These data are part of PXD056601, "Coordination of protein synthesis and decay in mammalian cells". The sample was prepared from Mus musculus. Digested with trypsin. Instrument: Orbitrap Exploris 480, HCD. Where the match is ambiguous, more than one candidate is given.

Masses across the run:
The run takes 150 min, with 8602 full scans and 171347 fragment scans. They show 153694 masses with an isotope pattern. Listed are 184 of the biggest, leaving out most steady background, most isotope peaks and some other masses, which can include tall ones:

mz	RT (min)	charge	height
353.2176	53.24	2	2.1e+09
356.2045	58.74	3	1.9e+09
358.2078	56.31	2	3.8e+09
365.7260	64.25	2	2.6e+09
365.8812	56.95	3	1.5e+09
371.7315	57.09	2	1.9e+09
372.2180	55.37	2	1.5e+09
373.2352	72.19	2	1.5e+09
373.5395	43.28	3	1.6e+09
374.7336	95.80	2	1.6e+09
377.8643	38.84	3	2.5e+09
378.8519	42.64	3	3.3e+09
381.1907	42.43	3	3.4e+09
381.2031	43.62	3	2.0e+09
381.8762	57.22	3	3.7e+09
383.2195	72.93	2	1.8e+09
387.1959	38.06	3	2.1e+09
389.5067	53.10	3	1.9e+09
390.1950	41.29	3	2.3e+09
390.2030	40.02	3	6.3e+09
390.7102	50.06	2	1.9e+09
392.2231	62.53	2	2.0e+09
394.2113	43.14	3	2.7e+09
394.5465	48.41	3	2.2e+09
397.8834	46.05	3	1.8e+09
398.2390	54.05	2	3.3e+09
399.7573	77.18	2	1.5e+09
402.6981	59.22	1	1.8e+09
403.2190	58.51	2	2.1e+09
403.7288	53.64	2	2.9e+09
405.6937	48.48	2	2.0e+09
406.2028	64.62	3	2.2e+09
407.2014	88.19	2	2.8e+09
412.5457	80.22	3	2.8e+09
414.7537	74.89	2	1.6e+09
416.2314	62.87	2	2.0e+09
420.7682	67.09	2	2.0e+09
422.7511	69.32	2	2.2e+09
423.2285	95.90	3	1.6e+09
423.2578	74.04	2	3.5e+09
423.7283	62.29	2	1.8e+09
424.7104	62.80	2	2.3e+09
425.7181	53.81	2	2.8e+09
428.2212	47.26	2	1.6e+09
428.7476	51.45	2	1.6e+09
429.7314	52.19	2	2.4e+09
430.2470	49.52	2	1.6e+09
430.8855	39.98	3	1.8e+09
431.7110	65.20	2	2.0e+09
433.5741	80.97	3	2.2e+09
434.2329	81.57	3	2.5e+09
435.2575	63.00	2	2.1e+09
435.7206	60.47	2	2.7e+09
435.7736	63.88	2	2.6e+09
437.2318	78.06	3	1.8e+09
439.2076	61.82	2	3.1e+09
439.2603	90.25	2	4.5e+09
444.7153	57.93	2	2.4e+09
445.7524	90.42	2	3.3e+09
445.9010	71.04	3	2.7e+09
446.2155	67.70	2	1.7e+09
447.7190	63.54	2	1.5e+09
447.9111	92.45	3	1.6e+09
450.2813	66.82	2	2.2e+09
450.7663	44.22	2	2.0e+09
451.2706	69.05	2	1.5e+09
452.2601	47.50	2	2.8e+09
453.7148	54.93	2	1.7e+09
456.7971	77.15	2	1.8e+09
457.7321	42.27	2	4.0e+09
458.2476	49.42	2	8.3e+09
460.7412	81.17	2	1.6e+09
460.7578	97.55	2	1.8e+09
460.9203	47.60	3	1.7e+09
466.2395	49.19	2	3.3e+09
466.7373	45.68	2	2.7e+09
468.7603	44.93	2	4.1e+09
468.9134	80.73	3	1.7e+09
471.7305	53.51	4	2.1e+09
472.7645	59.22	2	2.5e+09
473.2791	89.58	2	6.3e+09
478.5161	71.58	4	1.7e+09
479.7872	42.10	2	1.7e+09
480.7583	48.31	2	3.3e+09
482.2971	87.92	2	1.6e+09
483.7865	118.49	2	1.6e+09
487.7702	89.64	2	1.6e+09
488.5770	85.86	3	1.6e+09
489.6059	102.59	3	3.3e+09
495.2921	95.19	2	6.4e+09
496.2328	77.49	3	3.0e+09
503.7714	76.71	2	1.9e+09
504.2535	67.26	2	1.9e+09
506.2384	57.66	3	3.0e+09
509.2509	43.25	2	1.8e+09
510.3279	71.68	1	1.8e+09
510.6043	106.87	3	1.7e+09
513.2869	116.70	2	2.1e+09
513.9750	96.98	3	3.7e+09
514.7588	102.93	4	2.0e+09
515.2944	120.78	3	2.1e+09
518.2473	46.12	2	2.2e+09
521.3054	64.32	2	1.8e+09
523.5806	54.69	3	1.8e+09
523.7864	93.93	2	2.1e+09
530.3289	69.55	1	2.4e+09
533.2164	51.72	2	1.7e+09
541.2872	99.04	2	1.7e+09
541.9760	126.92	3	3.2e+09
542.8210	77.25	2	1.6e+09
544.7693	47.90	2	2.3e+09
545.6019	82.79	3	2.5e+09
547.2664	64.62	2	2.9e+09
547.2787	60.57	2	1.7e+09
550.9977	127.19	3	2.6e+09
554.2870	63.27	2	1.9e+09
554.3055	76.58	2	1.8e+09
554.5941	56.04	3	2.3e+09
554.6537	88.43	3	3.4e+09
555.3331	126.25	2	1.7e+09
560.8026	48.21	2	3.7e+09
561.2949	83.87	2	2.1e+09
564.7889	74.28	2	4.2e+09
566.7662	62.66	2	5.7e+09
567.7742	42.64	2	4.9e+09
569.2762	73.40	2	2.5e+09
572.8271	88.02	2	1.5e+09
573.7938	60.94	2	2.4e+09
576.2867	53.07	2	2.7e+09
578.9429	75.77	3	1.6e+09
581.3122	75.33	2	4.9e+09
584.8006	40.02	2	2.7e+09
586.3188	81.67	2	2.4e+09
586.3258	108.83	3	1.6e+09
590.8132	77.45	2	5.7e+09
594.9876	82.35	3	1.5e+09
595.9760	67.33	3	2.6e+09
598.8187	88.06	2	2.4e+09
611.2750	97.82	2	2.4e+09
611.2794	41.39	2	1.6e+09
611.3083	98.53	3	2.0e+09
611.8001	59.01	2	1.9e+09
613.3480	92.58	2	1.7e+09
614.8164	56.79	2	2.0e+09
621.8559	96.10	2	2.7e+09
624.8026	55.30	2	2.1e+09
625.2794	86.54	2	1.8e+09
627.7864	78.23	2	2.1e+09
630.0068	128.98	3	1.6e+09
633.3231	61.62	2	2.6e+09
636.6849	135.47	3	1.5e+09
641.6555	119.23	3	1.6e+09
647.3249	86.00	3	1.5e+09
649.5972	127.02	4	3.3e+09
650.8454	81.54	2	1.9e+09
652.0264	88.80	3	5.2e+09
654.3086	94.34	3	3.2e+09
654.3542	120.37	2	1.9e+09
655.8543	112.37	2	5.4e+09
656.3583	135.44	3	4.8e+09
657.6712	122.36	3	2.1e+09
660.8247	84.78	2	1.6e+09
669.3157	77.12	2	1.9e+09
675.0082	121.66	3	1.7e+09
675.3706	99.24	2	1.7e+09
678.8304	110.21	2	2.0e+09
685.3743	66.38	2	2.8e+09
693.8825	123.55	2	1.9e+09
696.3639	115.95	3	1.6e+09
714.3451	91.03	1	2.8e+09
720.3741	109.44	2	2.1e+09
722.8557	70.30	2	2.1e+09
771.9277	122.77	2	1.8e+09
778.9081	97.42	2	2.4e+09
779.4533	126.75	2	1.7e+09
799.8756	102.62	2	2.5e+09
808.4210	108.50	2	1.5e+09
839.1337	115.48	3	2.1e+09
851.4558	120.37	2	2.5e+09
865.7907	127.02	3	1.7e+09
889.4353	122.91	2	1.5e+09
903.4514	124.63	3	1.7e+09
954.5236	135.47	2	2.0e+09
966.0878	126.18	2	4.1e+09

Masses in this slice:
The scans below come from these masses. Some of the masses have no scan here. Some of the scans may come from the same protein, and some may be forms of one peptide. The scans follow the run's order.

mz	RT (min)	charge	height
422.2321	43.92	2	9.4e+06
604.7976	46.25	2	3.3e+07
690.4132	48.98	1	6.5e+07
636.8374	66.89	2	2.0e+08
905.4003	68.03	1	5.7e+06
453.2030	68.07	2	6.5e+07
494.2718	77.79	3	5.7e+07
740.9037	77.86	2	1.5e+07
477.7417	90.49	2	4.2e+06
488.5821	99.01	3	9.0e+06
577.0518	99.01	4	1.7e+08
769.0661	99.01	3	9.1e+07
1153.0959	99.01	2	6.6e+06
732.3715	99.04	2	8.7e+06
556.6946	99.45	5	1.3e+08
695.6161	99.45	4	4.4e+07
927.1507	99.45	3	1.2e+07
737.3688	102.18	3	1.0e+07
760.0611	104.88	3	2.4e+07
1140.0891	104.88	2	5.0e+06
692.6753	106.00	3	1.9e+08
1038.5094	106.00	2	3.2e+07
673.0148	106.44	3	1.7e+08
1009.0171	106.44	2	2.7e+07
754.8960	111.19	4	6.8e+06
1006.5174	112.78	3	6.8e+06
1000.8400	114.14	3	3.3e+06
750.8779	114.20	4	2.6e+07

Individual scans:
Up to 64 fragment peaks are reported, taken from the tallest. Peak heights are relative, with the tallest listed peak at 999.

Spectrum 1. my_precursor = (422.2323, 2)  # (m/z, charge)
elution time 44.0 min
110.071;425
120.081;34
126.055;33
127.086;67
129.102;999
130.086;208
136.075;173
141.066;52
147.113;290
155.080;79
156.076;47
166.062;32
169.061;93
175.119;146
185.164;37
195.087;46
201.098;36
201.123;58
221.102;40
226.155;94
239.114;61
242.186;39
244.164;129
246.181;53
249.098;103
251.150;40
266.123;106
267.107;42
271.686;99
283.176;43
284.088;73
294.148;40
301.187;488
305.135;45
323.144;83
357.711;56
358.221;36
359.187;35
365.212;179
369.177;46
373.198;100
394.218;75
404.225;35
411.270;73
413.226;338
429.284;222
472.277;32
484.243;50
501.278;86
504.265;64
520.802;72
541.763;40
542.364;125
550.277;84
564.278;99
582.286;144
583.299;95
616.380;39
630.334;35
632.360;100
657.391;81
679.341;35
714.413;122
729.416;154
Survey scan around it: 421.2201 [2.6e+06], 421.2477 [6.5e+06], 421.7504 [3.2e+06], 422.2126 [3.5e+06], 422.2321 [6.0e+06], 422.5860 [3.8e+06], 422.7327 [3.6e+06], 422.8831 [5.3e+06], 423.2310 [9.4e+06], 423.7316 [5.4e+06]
Peak annotations: y1-H2O 129.102, y1-NH3 130.086, y1 147.113, b2-H2O 169.061, y2-H2O 226.155, y2 244.164, y5^2 271.686, y3-H2O 283.176, b3-H2O 284.088, y3 301.187, y7^2 357.711, y4-H2O 411.270, precursor-H2O^2 413.226, y4 429.284, y5 542.364, b6-H2O 582.286, y6 657.391, b7-H2O 679.341, y7 714.413
Sequence: EGDLKGPK, 99%
Source protein: AHNAK nucleoprotein (Ahnak, E9Q616)

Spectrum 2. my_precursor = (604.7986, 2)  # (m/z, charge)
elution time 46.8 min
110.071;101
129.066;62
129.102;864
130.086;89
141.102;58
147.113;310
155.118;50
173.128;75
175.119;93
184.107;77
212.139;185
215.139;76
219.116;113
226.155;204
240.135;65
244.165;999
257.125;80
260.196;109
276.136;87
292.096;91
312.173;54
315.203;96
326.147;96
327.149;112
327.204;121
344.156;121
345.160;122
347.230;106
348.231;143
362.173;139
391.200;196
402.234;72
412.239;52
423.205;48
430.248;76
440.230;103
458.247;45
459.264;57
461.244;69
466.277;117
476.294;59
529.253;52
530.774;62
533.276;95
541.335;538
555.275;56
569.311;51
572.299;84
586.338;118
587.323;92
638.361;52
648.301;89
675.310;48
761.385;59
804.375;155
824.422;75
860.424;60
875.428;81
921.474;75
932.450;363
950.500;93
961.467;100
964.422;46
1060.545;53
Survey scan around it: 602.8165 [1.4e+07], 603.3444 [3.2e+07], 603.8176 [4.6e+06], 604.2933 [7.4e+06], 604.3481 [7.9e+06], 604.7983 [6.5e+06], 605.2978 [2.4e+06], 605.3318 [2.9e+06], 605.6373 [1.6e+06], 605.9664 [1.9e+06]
Peak annotations: y1-H2O 129.102, y1-NH3 130.086, y1 147.113, b2-CH4SO 212.139, y2-H2O 226.155, y2 244.165, b2 276.136, y3 315.203, y4 402.234, y10^2 530.774, y5 533.276, y6 648.301, b6 675.310, y7 761.385, y8 875.428, y9 932.450, b9 964.422, y10 1060.545
Sequence: M(ox)KGNLDMSAPK picked at isotope +1, 99%
Source protein: AHNAK nucleoprotein (Ahnak, E9Q616)

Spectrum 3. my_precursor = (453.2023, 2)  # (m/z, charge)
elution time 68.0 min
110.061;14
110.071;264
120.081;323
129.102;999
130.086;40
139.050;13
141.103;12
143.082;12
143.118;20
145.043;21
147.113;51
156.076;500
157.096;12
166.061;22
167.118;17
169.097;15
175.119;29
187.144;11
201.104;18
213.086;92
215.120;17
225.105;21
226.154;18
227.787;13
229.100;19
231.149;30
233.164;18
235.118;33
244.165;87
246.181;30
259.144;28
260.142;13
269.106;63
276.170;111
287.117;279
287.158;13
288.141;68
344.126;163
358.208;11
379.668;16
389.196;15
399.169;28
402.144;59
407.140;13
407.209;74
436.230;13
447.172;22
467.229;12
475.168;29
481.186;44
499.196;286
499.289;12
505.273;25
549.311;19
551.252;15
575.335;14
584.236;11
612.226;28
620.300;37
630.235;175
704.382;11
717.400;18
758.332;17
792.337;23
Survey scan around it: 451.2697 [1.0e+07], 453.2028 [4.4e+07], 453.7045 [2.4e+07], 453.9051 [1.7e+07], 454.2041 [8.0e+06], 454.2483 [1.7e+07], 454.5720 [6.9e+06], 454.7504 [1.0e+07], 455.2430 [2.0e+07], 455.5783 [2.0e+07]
Peak annotations: imm H 110.071, imm F 120.081, y1 156.076, int. MP-CO 201.104, int. PD 213.086, int. MP 229.100, b2-NH3 259.144, int. KM 260.142, y2-H2O 269.106, b2 276.170, y2 287.117, int. MPD 344.126, y6^2 379.668, b3-H2O 389.196, y3 402.144, b3 407.209, int. MPDM 475.168, y4-H2O 481.186, y4 499.196, y5-H2O 612.226, y5 630.235, y6 758.332
Sequence: FKMPDMH, 99%
Source protein: AHNAK nucleoprotein (Ahnak, E9Q616)

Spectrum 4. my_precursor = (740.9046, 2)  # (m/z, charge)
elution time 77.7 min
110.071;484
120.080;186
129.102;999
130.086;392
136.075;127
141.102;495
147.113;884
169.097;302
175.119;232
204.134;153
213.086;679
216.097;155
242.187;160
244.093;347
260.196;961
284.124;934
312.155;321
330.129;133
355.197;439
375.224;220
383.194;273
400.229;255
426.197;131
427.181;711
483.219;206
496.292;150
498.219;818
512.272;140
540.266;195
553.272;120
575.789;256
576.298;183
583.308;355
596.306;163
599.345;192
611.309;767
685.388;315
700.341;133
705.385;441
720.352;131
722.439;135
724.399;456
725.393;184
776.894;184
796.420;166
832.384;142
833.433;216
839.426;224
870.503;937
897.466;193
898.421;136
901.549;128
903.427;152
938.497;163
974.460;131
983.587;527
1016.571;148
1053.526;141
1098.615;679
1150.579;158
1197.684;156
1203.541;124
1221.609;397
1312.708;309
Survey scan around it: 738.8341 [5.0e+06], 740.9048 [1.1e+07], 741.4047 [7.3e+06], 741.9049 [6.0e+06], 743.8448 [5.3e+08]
Peak annotations: y1-H2O 129.102, y1-NH3 130.086, a2 141.102, y1 147.113, b2 169.097, int. PD 213.086, y2-H2O 242.187, y2 260.196, b3 284.124, int. PDV 312.155, int. DVD 330.129, a4 355.197, y3 375.224, b4 383.194, int. PNVD 426.197, int. PDVD 427.181, b5 498.219, int. PDVDI 540.266, a6 583.308, y11^2 599.345, b6 611.309, y6 685.388, y13^2 705.385, y7-H2O 724.399, b8 796.420, y8 870.503, y9 983.587, y10 1098.615, y11 1197.684, b12 1221.609, y12 1312.708
Sequence: APDVDIKGPNVDIK, 99%
Source protein: AHNAK nucleoprotein (Ahnak, E9Q616)

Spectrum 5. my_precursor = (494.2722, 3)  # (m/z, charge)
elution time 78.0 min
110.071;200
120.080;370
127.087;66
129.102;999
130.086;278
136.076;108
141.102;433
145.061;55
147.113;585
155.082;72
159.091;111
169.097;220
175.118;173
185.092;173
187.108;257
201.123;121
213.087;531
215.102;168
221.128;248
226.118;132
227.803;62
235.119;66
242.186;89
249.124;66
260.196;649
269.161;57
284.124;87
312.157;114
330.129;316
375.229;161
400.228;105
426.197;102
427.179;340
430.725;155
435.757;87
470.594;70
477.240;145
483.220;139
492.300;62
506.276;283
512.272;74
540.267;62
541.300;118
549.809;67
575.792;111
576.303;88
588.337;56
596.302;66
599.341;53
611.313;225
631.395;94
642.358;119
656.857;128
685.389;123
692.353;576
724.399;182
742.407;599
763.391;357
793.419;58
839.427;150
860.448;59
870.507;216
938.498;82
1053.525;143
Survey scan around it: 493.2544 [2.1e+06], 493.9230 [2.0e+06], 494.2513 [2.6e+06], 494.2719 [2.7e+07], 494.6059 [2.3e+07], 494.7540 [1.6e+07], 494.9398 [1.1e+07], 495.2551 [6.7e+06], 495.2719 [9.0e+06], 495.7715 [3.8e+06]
The same neutral mass as scan 4, at another charge and at about the same time. Shared peaks include scan 4's b3, b6, y1, y2, y3, y6, y8 and y11^2.
Peak annotations: y1-H2O 129.102, y1-NH3 130.086, a2 141.102, y1 147.113, b2 169.097, y2-H2O 242.186, y2 260.196, b3 284.124, int. PDV 312.157, int. DVD 330.129, y3 375.229, int. PNVD 426.197, int. PDVD 427.179, y8^2 435.757, y13^3 470.594, y9^2 492.300, int. PDVDI 540.267, y10-NH3^2 541.300, y10^2 549.809, y5 588.337, y11^2 599.341, b6 611.313, y12^2 656.857, y6 685.389, y7-H2O 724.399, y7 742.407, y8 870.507
Sequence: APDVDIKGPNVDIK, 99%
Source protein: AHNAK nucleoprotein (Ahnak, E9Q616)
Likely interfering peptide: AGPAWMVTR/2 at m/z 494.75, with y1 175.118, b3 226.118, y4 506.276, y5 692.353, y6 763.391, y7 860.448

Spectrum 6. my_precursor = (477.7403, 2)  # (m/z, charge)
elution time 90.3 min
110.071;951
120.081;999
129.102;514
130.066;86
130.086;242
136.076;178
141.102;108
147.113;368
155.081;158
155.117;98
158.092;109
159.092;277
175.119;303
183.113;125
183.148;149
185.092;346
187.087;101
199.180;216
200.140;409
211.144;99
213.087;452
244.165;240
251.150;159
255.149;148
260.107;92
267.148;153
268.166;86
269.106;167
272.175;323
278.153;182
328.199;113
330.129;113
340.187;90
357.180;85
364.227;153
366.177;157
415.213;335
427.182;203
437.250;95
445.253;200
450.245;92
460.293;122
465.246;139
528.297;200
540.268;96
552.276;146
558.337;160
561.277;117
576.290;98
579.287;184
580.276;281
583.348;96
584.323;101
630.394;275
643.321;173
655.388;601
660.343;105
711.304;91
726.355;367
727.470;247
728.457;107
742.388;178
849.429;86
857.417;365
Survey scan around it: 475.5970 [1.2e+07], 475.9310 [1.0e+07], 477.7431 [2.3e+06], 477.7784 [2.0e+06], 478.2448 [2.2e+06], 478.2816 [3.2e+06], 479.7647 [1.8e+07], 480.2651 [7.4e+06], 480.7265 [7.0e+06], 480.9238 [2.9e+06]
Peak annotations: imm H 110.071, y1-H2O 129.102, y1-NH3 130.086, y1 147.113, a2 185.092, b2 213.087, y2 278.153, int. DVD 330.129, int. DLH 366.177, y3 415.213, b4 427.182, int. VDLH 465.246, y4 528.297, b5 540.268, y5 643.321, y6 742.388, y7 857.417
Sequence: PDVDLHMK, 99%
Source protein: AHNAK nucleoprotein (Ahnak, E9Q616)

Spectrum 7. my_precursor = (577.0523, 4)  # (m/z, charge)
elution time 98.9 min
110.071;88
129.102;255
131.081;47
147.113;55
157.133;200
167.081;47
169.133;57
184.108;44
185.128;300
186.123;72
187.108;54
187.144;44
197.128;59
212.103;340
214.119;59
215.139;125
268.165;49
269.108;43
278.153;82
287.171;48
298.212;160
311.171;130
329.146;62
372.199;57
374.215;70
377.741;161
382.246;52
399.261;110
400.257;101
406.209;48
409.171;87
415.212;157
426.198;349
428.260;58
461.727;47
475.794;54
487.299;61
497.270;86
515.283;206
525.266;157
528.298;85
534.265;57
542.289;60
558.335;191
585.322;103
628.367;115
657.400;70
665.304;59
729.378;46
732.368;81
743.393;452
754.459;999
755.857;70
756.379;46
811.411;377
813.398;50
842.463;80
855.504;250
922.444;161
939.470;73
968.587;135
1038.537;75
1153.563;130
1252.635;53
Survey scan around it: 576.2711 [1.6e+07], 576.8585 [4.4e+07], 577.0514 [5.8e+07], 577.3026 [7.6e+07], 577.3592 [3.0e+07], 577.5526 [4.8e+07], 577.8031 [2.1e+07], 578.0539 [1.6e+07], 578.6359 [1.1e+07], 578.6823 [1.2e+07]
Peak annotations: imm H 110.071, y1-H2O 129.102, a2 131.081, y1 147.113, y2 278.153, b3 287.171, int. VPN 311.171, int. NVD 329.146, b7^2 372.199, b4-H2O 382.246, b4 400.257, y7^2 406.209, y3 415.212, int. DVPN 426.198, y8-NH3^2 461.727, b5-H2O 497.270, b5 515.283, int. PNVDV 525.266, y4 528.298, b6 628.367, y13^2 732.368, b7 743.393, y7 811.411, b8 842.463, y8-NH3 922.444, y8 939.470, y9 1038.537, y10 1153.563, y11 1252.635
Sequence: SAKLDIDVPNVDVQGPELHMK, 99%
Source protein: AHNAK nucleoprotein (Ahnak, E9Q616)

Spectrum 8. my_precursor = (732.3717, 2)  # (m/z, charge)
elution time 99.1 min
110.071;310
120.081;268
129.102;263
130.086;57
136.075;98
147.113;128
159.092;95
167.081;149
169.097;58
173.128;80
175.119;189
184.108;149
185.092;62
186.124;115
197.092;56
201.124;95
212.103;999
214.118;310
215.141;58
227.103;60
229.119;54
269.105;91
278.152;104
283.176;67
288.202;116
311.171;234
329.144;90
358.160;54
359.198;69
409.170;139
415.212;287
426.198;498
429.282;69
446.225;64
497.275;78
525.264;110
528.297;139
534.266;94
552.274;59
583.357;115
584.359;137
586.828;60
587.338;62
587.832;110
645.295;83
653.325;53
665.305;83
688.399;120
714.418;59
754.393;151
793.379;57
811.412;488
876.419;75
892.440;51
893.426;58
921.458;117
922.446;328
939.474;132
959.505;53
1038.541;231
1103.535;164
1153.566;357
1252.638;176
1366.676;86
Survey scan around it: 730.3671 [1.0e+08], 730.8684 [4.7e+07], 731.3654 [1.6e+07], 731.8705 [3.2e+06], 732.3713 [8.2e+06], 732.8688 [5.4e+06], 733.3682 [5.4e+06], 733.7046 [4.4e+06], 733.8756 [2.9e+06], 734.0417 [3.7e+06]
Relative to scan 7, the neutral mass is about 841.45 Da lighter. Recurring here: scan 7's y2, y3, y4, y7, y8, y9, y10 and y11.
Peak annotations: imm H 110.071, y1-H2O 129.102, y1-NH3 130.086, y1 147.113, a2 184.108, int. NV-CO 186.124, b2 212.103, int. NV 214.118, int. PE 227.103, int. HM 269.105, y2 278.152, a3 283.176, b3 311.171, int. NVD 329.144, b4-NH3 409.170, y3 415.212, b4 426.198, a5 497.275, b5 525.264, y4 528.297, b6 653.325, y6 754.393, y7 811.412, y8-H2O 921.458, y8-NH3 922.446, y8 939.474, y9 1038.541, y10 1153.566, y11 1252.638, y12 1366.676
Sequence: PNVDVQGPELHMK, 99%
Source protein: AHNAK nucleoprotein (Ahnak, E9Q616)

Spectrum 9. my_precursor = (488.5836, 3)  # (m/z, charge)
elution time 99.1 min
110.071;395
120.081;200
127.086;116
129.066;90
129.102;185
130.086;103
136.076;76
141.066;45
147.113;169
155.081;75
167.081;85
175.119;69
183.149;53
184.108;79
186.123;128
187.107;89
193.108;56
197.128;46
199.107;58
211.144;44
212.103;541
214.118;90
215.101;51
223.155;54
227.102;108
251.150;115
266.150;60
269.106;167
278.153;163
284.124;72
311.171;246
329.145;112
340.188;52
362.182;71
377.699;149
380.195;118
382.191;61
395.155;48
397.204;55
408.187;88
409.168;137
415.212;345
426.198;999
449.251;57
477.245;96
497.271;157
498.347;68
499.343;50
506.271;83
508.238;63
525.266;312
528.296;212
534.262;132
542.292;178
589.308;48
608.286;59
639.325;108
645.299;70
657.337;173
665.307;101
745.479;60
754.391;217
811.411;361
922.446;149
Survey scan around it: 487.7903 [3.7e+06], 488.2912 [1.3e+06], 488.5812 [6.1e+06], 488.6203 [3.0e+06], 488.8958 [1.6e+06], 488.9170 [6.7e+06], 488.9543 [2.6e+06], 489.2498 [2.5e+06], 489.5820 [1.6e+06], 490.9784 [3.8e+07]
The same neutral mass as scan 8, at another charge and at about the same time. Recurring here: scan 8's b4, b5, y1, y2, y3, y4, y6 and y7.
Peak annotations: imm H 110.071, int. GP-CO 127.086, y1-H2O 129.102, y1-NH3 130.086, y1 147.113, int. GP 155.081, a2 184.108, int. NV-CO 186.123, int. VD-CO 187.107, int. PE-CO 199.107, b2 212.103, int. NV 214.118, int. VD 215.101, int. LH-CO 223.155, int. PE 227.102, int. LH 251.150, int. HM 269.106, y2 278.153, int. GPE 284.124, b3 311.171, int. NVD 329.145, int. PEL 340.188, int. ELH-H2O 362.182, y6^2 377.699, int. ELH 380.195, int. LHM 382.191, y7-H2O^2 397.204, b4-H2O 408.187, b4-NH3 409.168, y3 415.212, b4 426.198, int. PELH 477.245, a5 497.271, b5-NH3 508.238, b5 525.266, y4 528.296, int. PELHM 608.286, y5-H2O 639.325, y5 657.337, y6 754.391, y7 811.411, y8-NH3 922.446
Sequence: PNVDVQGPELHMK, 99%
Source protein: AHNAK nucleoprotein (Ahnak, E9Q616)

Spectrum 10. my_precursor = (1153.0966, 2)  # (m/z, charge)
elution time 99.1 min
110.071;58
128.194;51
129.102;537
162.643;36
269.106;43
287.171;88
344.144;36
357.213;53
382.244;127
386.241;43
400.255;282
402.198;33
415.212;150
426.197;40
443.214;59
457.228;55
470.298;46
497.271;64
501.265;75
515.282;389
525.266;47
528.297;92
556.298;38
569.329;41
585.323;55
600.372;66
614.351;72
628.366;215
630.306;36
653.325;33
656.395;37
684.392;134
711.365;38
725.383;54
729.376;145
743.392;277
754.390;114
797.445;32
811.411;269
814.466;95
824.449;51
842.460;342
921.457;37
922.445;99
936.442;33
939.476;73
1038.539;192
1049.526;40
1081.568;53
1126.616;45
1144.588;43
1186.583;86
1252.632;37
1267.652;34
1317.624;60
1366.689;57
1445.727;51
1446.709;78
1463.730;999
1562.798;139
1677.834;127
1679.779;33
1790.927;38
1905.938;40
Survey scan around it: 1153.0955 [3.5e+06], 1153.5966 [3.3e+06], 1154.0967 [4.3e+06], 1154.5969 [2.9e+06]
Same neutral mass as scan 7, in a different charge state and at about the same time. Shared peaks include scan 7's b7, b8, y3, y4, y7, y8, y9 and y11.
Peak annotations: imm H 110.071, y1-H2O 129.102, int. HM 269.106, b3 287.171, int. DID 344.144, int. KLD 357.213, b4-H2O 382.244, b4 400.255, y3 415.212, int. DVPN 426.197, int. DIDV 443.214, int. LDID 457.228, int. KLDI 470.298, b5-H2O 497.271, b5 515.282, int. PNVDV 525.266, y4 528.297, a6 600.372, b6 628.366, int. PNVDVQ 653.325, b7-H2O 725.383, b7 743.392, y6 754.390, y7 811.411, a8 814.466, b8-H2O 824.449, b8 842.460, y8-H2O 921.457, y8-NH3 922.445, y8 939.476, y9 1038.539, precursor-NH3^2 1144.588, y11 1252.632, b12 1267.652, y12 1366.689, y13-H2O 1445.727, y13-NH3 1446.709, y13 1463.730, y14 1562.798, y15 1677.834, y17 1905.938
Sequence: SAKLDIDVPNVDVQGPELHMK, 99%
Source protein: AHNAK nucleoprotein (Ahnak, E9Q616)

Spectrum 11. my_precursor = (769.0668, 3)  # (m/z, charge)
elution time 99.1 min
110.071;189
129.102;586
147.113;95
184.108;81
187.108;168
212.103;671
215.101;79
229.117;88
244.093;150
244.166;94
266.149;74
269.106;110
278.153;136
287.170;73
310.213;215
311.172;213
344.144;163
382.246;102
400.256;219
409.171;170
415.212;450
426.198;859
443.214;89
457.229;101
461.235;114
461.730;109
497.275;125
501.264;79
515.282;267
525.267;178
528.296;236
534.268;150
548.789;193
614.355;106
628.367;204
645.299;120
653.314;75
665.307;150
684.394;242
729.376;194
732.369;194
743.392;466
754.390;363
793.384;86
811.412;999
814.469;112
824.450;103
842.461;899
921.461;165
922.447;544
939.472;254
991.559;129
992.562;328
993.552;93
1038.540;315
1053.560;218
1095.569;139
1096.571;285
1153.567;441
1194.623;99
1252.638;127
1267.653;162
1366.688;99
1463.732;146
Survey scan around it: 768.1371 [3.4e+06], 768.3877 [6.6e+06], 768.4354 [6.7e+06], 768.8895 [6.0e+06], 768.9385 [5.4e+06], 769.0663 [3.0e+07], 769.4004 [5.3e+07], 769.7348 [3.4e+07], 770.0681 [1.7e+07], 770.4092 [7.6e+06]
The same neutral mass as scan 10, at another charge and at about the same time. Recurring here: scan 10's y4, y6, y7, y8, y9, y11, y12 and y13.
Peak annotations: imm H 110.071, y1-H2O 129.102, y1 147.113, int. PN-CO 184.108, int. DV-CO 187.108, int. PN 212.103, int. DV 215.101, int. LD 229.117, int. HM 269.106, y2 278.153, b3 287.170, int. VPN 311.172, int. DID 344.144, b4-H2O 382.246, b4 400.256, y3 415.212, int. DVPN 426.198, int. DIDV 443.214, int. LDID 457.229, y8-H2O^2 461.235, y8-NH3^2 461.730, b5-H2O 497.275, b5 515.282, int. PNVDV 525.267, y4 528.296, b6 628.367, y13^2 732.369, b7 743.392, y6 754.390, y7 811.412, a8 814.469, b8-H2O 824.450, b8 842.461, y8-H2O 921.461, y8-NH3 922.447, y8 939.472, y9 1038.540, b10 1053.560, y10 1153.567, y11 1252.638, b12 1267.653, y12 1366.688, y13 1463.732
Sequence: SAKLDIDVPNVDVQGPELHMK, 99%
Source protein: AHNAK nucleoprotein (Ahnak, E9Q616)

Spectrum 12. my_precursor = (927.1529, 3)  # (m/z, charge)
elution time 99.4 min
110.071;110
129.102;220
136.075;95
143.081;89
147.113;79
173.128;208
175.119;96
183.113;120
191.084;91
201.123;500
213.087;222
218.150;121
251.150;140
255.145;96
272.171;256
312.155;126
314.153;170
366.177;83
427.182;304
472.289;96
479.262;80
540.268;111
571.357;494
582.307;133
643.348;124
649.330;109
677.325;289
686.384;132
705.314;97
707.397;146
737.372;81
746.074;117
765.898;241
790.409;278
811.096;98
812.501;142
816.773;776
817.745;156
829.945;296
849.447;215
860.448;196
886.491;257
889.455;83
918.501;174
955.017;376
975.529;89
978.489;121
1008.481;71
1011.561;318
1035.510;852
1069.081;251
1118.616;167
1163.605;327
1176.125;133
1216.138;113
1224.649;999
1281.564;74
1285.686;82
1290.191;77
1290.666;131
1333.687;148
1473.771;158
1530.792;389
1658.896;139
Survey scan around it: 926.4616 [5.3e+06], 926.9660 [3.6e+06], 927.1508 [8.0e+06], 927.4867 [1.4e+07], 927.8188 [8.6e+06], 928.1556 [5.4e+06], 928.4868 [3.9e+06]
Peak annotations: imm H 110.071, imm Y 136.075, a2 173.128, y1 175.119, b2-H2O 183.113, b2 201.123, int. PD 213.087, int. LH 251.150, y2-NH3 255.145, y2 272.171, int. PDV 312.155, b3-H2O 314.153, int. DLH 366.177, int. PDVD 427.182, y4 472.289, int. DLHL 479.262, int. PDVDL 540.268, y5 571.357, y10^2 582.307, int. PDVDLH 677.325, y6 686.384, y14^2 765.898, y22^3 816.773, y15^2 829.945, y7 849.447, y23^3 860.448, y16^2 886.491, y24^3 889.455, y17^2 955.017, y8 978.489, b9 1008.481, y18^2 1011.561, y9 1035.510, y19^2 1069.081, y20^2 1118.616, y10 1163.605, y21^2 1176.125, y22-NH3^2 1216.138, y22^2 1224.649, y24^2 1333.687, y13 1473.771, y14 1530.792, y15 1658.896
Sequence: ISMPDVDLHLKGPNVKGEYDVTVPR, 99%
Source protein: AHNAK nucleoprotein (Ahnak, E9Q616)

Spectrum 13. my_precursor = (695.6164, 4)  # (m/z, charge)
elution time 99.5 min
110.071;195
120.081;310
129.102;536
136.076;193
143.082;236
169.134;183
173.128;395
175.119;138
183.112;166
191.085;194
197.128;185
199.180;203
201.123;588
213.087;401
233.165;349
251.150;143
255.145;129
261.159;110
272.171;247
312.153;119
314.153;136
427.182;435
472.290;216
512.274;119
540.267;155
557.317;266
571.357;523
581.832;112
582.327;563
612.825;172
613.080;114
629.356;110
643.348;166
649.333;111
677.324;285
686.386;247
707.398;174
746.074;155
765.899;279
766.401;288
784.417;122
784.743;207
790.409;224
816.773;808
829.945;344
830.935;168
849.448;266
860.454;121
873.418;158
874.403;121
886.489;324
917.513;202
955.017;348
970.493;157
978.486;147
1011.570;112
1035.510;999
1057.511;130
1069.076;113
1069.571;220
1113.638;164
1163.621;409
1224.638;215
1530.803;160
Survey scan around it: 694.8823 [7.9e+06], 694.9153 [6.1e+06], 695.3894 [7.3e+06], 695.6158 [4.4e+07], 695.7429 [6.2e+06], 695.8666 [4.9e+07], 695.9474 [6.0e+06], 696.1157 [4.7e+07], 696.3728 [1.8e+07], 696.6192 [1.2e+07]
The same neutral mass as scan 12, at another charge and at about the same time. Shared peaks include that scan's y15^2, y16^2, y17^2, y18^2, y19^2, y22^2, y22^3 and y23^3.
Peak annotations: imm H 110.071, imm Y 136.076, int. VP-CO 169.134, a2 173.128, y1 175.119, b2-H2O 183.112, int. VP 197.128, b2 201.123, int. PD 213.087, int. LH 251.150, y2-NH3 255.145, y2 272.171, int. PDV 312.153, b3-H2O 314.153, int. PDVD 427.182, y4 472.290, int. PDVDL 540.267, y5 571.357, b16^3 582.327, y22^4 612.825, y22^4+i 613.080, int. PDVDLH 677.324, y6 686.386, y20^3 746.074, y14^2 765.899, y14^2+i 766.401, y21^3 784.417, y22^3 816.773, y15^2 829.945, y7 849.448, y23^3 860.454, y16^2 886.489, y17^2 955.017, y8 978.486, y18^2 1011.570, y9 1035.510, y19^2 1069.076, y19^2+i 1069.571, y10 1163.621, y22^2 1224.638, y14 1530.803
Sequence: ISMPDVDLHLKGPNVKGEYDVTVPR, 99%
Source protein: AHNAK nucleoprotein (Ahnak, E9Q616)

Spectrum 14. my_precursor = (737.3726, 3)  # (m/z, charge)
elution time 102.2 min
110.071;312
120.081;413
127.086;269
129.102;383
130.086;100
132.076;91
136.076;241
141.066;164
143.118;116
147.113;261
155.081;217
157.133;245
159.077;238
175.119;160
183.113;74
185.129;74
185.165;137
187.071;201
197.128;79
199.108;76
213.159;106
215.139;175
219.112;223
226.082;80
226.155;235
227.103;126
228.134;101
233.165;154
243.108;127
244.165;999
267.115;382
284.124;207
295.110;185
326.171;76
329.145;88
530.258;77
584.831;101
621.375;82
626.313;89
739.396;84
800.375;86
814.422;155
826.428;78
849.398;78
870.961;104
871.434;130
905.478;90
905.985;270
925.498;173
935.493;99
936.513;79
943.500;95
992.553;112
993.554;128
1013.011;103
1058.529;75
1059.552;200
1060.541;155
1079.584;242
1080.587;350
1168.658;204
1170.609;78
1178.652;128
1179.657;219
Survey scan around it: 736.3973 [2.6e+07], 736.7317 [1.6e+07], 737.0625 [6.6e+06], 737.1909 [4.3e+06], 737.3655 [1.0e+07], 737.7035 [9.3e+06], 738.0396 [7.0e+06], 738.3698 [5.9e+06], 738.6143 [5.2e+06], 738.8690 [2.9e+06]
Peak annotations: y1-H2O 129.102, y1-NH3 130.086, y1 147.113, a2 159.077, b2 187.071, b3-H2O 226.082, y2-H2O 226.155, y2 244.165, int. EGP 284.124, int. DVN 329.145, y11^2 584.831, int. PKADVD 626.313, y15^2 814.422, y16^2 870.961, y9-H2O 925.498, y17^2 935.493, y9 943.500, y11 1168.658
Sequence: GEGPELDVNMPKADVDISVPK, 90%
Source protein: AHNAK nucleoprotein (Ahnak, E9Q616)
Likely interfering peptide: YMVSGTNVYGILR/2 at m/z 736.88, with y1 175.119, b2 295.110, y5 621.375, y9 992.553, y10 1079.584, y11 1178.652

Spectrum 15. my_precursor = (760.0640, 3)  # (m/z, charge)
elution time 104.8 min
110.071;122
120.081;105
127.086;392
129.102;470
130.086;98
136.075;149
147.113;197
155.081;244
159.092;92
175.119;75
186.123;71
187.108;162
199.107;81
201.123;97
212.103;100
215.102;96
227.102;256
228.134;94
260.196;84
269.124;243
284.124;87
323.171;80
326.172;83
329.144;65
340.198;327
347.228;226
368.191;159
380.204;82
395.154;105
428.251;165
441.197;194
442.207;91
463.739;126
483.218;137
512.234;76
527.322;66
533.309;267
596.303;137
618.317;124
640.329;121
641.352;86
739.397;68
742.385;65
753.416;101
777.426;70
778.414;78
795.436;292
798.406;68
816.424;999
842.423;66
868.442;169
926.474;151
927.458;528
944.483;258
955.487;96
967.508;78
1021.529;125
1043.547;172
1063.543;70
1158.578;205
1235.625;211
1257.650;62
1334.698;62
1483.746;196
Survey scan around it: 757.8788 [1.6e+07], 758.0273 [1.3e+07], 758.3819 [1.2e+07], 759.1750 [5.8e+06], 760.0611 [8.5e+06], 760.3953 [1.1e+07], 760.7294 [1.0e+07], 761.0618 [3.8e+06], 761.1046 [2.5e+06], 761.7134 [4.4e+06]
Peak annotations: a2 127.086, y1-H2O 129.102, y1-NH3 130.086, y1 147.113, b2 155.081, imm W 159.092, int. VD-CO 187.108, int. PE-CO 199.107, int. SL 201.123, int. PN 212.103, int. VD 215.102, int. PE 227.102, int. VQ 228.134, y2 260.196, b3 269.124, int. GPE 284.124, int. PEV 326.172, int. NVD 329.144, a4 340.198, y3 347.228, b4 368.191, y6^2 380.204, int. DIKA 428.251, int. PEVD 441.197, y8-H2O^2 463.739, b5 483.218, y4 533.309, b6 596.303, b12^2 618.317, b8-H2O 777.426, b8-NH3 778.414, b8 795.436, y7-H2O 798.406, y7 816.424, y8-H2O 926.474, y8-NH3 927.458, y8 944.483, b10 1021.529, y9 1043.547, y10 1158.578, b12 1235.625, y11 1257.650, b13 1334.698, y13 1483.746
Sequence: GPNVDIKAPEVDVQGPEWSLK, 99%
Source protein: AHNAK nucleoprotein (Ahnak, E9Q616)

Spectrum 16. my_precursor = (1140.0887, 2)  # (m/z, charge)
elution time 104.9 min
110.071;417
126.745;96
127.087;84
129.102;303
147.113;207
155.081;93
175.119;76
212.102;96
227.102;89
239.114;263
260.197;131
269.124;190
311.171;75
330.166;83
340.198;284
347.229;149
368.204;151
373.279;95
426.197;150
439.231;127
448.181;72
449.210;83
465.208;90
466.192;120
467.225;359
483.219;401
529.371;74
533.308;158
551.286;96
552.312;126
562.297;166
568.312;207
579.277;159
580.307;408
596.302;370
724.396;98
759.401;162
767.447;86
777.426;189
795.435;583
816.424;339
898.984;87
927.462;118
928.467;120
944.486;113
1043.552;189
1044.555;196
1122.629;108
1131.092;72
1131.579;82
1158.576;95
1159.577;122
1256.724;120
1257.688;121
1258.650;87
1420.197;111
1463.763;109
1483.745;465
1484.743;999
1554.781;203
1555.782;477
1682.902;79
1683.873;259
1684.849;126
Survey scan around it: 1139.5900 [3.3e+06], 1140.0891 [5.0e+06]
Peak annotations: a2 127.087, y1-H2O 129.102, y1 147.113, b2 155.081, int. PN 212.102, int. PE 227.102, y2 260.197, b3 269.124, int. PNV 311.171, y3 347.229, int. PNVD 426.197, b5-H2O 465.208, b5-NH3 466.192, b5 483.219, y4 533.308, a6 568.312, b6-NH3 579.277, b6 596.302, b7 724.396, y6 759.401, b8-H2O 777.426, b8 795.435, y7 816.424, y8-NH3 927.462, y8-NH3+i 928.467, y8 944.486, y9 1043.552, y9+i 1044.555, y10 1158.576, y10+i 1159.577, y13 1483.745, y13+i 1484.743, y14 1554.781, y14+i 1555.782
Sequence: GPNVDIKAPEVDVQGPEWSLK picked at isotope +1, 90%
Source protein: AHNAK nucleoprotein (Ahnak, E9Q616)

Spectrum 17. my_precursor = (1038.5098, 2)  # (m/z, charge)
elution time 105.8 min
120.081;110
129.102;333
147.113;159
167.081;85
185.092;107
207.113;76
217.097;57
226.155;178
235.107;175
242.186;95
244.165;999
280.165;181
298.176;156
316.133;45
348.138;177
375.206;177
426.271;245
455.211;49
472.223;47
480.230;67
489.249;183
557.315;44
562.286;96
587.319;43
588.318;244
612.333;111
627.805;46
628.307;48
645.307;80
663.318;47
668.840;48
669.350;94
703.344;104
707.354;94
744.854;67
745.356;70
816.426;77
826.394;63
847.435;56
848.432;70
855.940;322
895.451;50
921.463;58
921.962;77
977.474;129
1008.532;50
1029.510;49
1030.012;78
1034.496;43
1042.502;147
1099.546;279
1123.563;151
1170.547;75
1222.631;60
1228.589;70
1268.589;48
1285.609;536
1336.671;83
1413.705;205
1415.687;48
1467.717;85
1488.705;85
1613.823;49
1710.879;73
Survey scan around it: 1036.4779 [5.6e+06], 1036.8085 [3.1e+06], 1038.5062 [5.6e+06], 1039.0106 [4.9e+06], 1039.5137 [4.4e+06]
Peak annotations: imm F 120.081, y1-H2O 129.102, y1 147.113, int. PS-H2O 167.081, int. PS 185.092, a2 207.113, b2-H2O 217.097, y2-H2O 226.155, b2 235.107, int. LK 242.186, y2 244.165, int. PSL-H2O 280.165, int. PSL 298.176, int. SMP 316.133, b3-H2O 348.138, y3 375.206, int. PSLK 426.271, int. PELD 455.211, y4-NH3 472.223, y4 489.249, y5 588.318, int. PSLKGE 612.333, b6-H2O 645.307, b6 663.318, y6 703.344, y13^2 707.354, b14^2 744.854, b14^2+i 745.356, y7 816.426, y16-NH3^2 847.435, b8 848.432, y16^2 855.940, y17^2 921.463, y17^2+i 921.962, b9 977.474, precursor-H2O^2 1029.510, precursor-H2O^2+i 1030.012, b10 1034.496, y10 1099.546, y11 1228.589, y12-NH3 1268.589, y12 1285.609, y13 1413.705, b14 1488.705, y15 1613.823, y16 1710.879
Sequence: FSMPSLKGEGPELDVNMPK, 99%
Source protein: AHNAK nucleoprotein (Ahnak, E9Q616)

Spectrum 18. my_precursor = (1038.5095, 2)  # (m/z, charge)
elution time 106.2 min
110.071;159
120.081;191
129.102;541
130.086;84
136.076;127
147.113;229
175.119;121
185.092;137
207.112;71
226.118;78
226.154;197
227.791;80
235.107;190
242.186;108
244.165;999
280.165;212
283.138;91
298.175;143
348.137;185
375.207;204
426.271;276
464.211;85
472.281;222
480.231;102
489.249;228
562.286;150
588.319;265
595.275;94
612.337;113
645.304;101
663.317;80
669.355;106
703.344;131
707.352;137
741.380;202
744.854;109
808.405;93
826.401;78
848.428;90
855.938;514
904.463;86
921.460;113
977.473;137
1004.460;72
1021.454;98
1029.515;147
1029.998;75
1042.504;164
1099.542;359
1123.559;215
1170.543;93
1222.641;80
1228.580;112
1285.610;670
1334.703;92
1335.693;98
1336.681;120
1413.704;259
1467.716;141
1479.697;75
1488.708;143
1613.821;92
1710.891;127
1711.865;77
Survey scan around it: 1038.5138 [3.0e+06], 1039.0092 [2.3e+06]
The same precursor as scan 17 and at about the same time. The peaks in common include scan 17's y10, y11, y12, y13, y13^2, y15, y16^2 and y17^2.
Peak annotations: imm F 120.081, y1-H2O 129.102, y1-NH3 130.086, y1 147.113, int. PS 185.092, a2 207.112, y2-H2O 226.154, b2 235.107, int. LK 242.186, y2 244.165, int. PSL-H2O 280.165, int. PSL 298.175, b3-H2O 348.137, y3 375.207, int. PSLK 426.271, b9-H2O^2 480.231, y4 489.249, y5 588.319, int. PSLKGE 612.337, b6-H2O 645.304, b6 663.317, y6 703.344, y13^2 707.352, b14^2 744.854, b8 848.428, y16^2 855.938, y17^2 921.460, b9 977.473, precursor-H2O^2 1029.515, precursor-NH3^2 1029.998, y10 1099.542, y11 1228.580, y12 1285.610, y13 1413.704, b14 1488.708, y15 1613.821
Sequence: FSMPSLKGEGPELDVNMPK, 99%
Source protein: AHNAK nucleoprotein (Ahnak, E9Q616)

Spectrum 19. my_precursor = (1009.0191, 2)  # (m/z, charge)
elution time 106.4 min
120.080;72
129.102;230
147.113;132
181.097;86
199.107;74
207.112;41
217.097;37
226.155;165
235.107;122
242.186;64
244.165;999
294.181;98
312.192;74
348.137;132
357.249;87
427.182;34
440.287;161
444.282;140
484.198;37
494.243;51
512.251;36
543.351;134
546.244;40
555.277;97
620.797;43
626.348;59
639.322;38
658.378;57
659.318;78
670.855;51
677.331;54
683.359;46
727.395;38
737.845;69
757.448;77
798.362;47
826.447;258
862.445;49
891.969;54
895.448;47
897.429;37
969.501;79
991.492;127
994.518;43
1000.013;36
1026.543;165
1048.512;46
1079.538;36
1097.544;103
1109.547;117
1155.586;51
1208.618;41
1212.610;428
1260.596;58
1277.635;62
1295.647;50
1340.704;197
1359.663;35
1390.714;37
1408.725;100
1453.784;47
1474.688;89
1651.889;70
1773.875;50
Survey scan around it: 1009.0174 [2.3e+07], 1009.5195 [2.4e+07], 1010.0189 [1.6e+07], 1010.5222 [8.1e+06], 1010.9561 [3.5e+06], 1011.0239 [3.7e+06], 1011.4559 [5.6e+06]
Peak annotations: imm F 120.080, y1-H2O 129.102, y1 147.113, int. PT-H2O 181.097, int. PT 199.107, a2 207.112, b2-H2O 217.097, y2-H2O 226.155, b2 235.107, int. LK 242.186, y2 244.165, int. PTL-H2O 294.181, int. PTL 312.192, b3-H2O 348.137, y3 357.249, int. PDVD 427.182, int. PTLK 440.287, y4 444.282, y5 543.351, b5-H2O 546.244, int. PTLKGE 626.348, y6 658.378, b6-H2O 659.318, y13^2 670.855, b6 677.331, y14^2 727.395, b14^2 737.845, y7 757.448, y16^2 826.447, b8 862.445, y17^2 891.969, b9 991.492, precursor-H2O^2 1000.013, y10 1026.543, b10 1048.512, y11 1155.586, y12 1212.610, b12 1260.596, y13 1340.704, b13 1359.663, y14 1453.784, b14 1474.688, y16 1651.889, b17 1773.875
Sequence: FSMPTLKGEGPDVDVSLPK, 99%
Source protein: AHNAK nucleoprotein (Ahnak, E9Q616)

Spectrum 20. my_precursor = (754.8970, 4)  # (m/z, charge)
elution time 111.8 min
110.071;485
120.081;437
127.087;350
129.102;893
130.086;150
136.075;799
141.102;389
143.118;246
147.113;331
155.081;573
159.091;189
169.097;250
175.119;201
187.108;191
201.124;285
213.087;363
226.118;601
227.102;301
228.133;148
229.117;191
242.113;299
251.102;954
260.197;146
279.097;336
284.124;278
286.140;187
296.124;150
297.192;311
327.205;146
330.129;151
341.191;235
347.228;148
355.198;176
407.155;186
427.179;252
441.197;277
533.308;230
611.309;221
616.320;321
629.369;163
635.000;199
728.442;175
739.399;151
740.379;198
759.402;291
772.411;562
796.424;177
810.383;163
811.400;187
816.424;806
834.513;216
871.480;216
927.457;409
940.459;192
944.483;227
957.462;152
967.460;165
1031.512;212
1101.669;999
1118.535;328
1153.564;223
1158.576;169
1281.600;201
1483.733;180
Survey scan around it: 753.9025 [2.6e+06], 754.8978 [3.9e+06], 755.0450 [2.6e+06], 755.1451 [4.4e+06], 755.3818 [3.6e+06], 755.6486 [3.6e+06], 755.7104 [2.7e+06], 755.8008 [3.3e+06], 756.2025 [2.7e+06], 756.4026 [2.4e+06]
Compared with scan 15, the neutral mass is about 738.39 Da heavier. Shared peaks include scan 15's y1, y2, y3, y4, y7, y8, y10 and y13.
Peak annotations: y1-H2O 129.102, y1-NH3 130.086, a2 141.102, y1 147.113, imm W 159.091, b2 169.097, y2 260.197, b3 284.124, int. KAP 297.192, int. DVD 330.129, y3 347.228, int. PDVD 427.179, int. PEVD 441.197, y4 533.308, b6 611.309, b7 739.399, y6 759.402, b8 796.424, y7 816.424, y8-NH3 927.457, y8 944.483, y10 1158.576, y13 1483.733
Sequence: APDVDIKGPNVDIKAPEVDVQGPEWSLK, 99%
Source protein: AHNAK nucleoprotein (Ahnak, E9Q616)
Likely interfering peptide: GPAVGIDLGTTYSC(cam)VGVFQHGK/3 at m/z 755.04, with b2 155.081, b3 226.118, y3 341.191, y5 616.320, y7 772.411, y8 871.480, y9 1031.512, y10 1118.535, y11 1281.600

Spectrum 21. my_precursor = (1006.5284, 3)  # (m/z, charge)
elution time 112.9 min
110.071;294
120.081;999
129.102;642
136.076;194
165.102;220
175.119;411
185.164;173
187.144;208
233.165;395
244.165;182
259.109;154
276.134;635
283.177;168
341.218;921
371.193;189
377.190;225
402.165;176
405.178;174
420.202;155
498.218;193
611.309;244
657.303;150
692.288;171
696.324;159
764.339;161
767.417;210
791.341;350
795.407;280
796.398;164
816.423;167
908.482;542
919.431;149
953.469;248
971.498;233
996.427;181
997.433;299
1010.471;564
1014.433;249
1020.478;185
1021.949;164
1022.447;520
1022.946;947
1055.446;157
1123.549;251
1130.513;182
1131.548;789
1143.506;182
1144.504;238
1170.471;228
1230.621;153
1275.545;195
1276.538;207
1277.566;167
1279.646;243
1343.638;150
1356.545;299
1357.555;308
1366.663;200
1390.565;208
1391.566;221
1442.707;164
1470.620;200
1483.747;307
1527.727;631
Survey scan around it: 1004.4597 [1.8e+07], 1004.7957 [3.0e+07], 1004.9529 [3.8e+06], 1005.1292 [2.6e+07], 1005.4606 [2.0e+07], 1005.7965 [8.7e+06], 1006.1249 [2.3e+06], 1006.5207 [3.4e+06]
Peak annotations: y1-H2O 129.102, b5 498.218, b6 611.309, b15^2 767.417, y7 816.423, y13 1483.747
Sequence: APDVDIKGPNVDIKAPEVDVQGPEWSLK picked at isotope +1, 50%
Source protein: AHNAK nucleoprotein (Ahnak, E9Q616), if the peptide is right

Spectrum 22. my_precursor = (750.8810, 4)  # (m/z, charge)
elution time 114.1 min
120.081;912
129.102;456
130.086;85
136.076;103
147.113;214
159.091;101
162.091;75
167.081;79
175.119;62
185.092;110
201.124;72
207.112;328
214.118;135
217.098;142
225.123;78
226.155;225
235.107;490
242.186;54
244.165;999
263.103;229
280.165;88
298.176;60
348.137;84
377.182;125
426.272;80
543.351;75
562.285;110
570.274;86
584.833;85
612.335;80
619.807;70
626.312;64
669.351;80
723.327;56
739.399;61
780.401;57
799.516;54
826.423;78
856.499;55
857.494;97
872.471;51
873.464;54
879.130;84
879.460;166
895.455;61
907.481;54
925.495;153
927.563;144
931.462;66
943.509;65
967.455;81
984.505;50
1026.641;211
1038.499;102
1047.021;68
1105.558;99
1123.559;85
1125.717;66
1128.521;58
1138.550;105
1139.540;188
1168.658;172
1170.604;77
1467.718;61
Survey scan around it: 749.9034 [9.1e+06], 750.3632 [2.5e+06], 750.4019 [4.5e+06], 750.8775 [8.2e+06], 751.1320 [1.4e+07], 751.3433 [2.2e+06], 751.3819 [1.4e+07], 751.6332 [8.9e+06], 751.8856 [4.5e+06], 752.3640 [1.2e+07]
Against scan 14, this peptide measures about 790.40 Da heavier. Shared peaks include scan 14's y1, y2, y9, y11 and y11^2.
Peak annotations: imm F 120.081, y1-H2O 129.102, y1-NH3 130.086, y1 147.113, int. PS-H2O 167.081, int. PS 185.092, int. SL 201.124, a2 207.112, int. VN 214.118, b2-H2O 217.098, y2-H2O 226.155, b2 235.107, int. LK 242.186, y2 244.165, int. PSL-H2O 280.165, int. PSL 298.176, b3-H2O 348.137, int. PSLK 426.272, y5 543.351, y11^2 584.833, int. PSLKGE 612.335, int. PKADVD 626.312, y8 872.471, y25^3 879.130, y25^3+i 879.460, y9-H2O 925.495, y9 943.509, y21^2 1105.558, y11 1168.658
Sequence: FSMPSLKGEGPELDVNMPKADVDISVPK, 90%
Source protein: AHNAK nucleoprotein (Ahnak, E9Q616)

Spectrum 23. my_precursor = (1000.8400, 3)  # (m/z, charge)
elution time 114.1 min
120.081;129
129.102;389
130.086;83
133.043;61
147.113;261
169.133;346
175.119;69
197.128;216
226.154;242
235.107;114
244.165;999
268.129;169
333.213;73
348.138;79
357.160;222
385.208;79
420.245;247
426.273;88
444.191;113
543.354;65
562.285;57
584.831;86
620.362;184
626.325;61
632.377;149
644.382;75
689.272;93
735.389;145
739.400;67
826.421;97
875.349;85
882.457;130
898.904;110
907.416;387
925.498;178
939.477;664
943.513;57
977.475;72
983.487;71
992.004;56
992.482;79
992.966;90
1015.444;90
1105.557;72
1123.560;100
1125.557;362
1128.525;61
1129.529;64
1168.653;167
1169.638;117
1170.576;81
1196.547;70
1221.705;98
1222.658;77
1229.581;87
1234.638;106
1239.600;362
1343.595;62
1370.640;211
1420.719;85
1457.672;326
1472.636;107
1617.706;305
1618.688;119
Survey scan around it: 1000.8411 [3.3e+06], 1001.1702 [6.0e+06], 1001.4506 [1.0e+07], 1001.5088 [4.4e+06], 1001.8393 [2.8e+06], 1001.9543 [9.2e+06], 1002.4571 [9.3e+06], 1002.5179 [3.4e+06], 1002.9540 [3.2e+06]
Same neutral mass as scan 22, in a different charge state and at about the same time. Recurring here: scan 22's b2, y1, y2, y5, y9, y11, y11^2 and y21^2.
Peak annotations: imm F 120.081, y1-H2O 129.102, y1-NH3 130.086, y1 147.113, y2-H2O 226.154, b2 235.107, y2 244.165, b3-H2O 348.138, int. PSLK 426.273, y5 543.354, y11^2 584.831, y9-H2O 925.498, y9 943.513, b9 977.475, y21^2 1105.557, y11 1168.653, b23^2 1229.581
Sequence: FSMPSLKGEGPELDVNMPKADVDISVPK, 90%
Source protein: AHNAK nucleoprotein (Ahnak, E9Q616)
Likely interfering peptide: TSPVC(cam)SMNWGFDSISSVK/2 at m/z 1001.45, with y3 333.213, b4 385.208, y4 420.245, y6 620.362, y7 735.389, y8 882.457, y9 939.477, y10 1125.557, y11 1239.600, y12 1370.640, y13 1457.672, y14 1617.706

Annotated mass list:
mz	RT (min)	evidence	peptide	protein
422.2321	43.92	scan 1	EGDLKGPK	Ahnak
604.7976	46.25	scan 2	M(ox)KGNLDMSAPK picked at isotope +1	Ahnak
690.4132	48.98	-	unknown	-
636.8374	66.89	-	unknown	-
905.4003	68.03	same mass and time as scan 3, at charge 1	FKMPDMH	Ahnak
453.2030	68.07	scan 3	FKMPDMH	Ahnak
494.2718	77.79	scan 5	APDVDIKGPNVDIK	Ahnak
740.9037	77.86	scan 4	APDVDIKGPNVDIK	Ahnak
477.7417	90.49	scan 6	PDVDLHMK	Ahnak
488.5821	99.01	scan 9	PNVDVQGPELHMK	Ahnak
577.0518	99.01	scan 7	SAKLDIDVPNVDVQGPELHMK	Ahnak
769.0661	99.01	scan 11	SAKLDIDVPNVDVQGPELHMK	Ahnak
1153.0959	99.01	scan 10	SAKLDIDVPNVDVQGPELHMK	Ahnak
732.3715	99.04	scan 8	PNVDVQGPELHMK	Ahnak
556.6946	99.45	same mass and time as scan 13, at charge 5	ISMPDVDLHLKGPNVKGEYDVTVPR	Ahnak
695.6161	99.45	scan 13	ISMPDVDLHLKGPNVKGEYDVTVPR	Ahnak
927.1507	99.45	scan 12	ISMPDVDLHLKGPNVKGEYDVTVPR	Ahnak
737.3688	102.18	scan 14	GEGPELDVNMPKADVDISVPK	Ahnak
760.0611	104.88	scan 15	GPNVDIKAPEVDVQGPEWSLK	Ahnak
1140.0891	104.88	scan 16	GPNVDIKAPEVDVQGPEWSLK picked at isotope +1	Ahnak
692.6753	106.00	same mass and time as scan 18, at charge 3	FSMPSLKGEGPELDVNMPK	Ahnak
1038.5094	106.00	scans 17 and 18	FSMPSLKGEGPELDVNMPK	Ahnak
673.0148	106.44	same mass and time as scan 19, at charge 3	FSMPTLKGEGPDVDVSLPK	Ahnak
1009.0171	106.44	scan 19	FSMPTLKGEGPDVDVSLPK	Ahnak
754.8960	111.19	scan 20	APDVDIKGPNVDIKAPEVDVQGPEWSLK	Ahnak
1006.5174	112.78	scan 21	APDVDIKGPNVDIKAPEVDVQGPEWSLK picked at isotope +1 (uncertain)	Ahnak, if the peptide is right
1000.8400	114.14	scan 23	FSMPSLKGEGPELDVNMPKADVDISVPK	Ahnak
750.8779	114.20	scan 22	FSMPSLKGEGPELDVNMPKADVDISVPK	Ahnak

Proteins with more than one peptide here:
- Scans 1, 2, 3, 4, 5, 6, 7, 8, 9, 10, 11, 12, 13, 14, 15, 16, 17, 18, 19, 20, 22 and 23: 14 peptides of AHNAK nucleoprotein (Ahnak, E9Q616). These scans cover residues 817-841, 855-875, 948-955, 971-978, 1005-1032, 1080-1090, 1097-1124, 1133-1151 and 1182-1188 of its 5656 residues. Scan 21 may belong here too.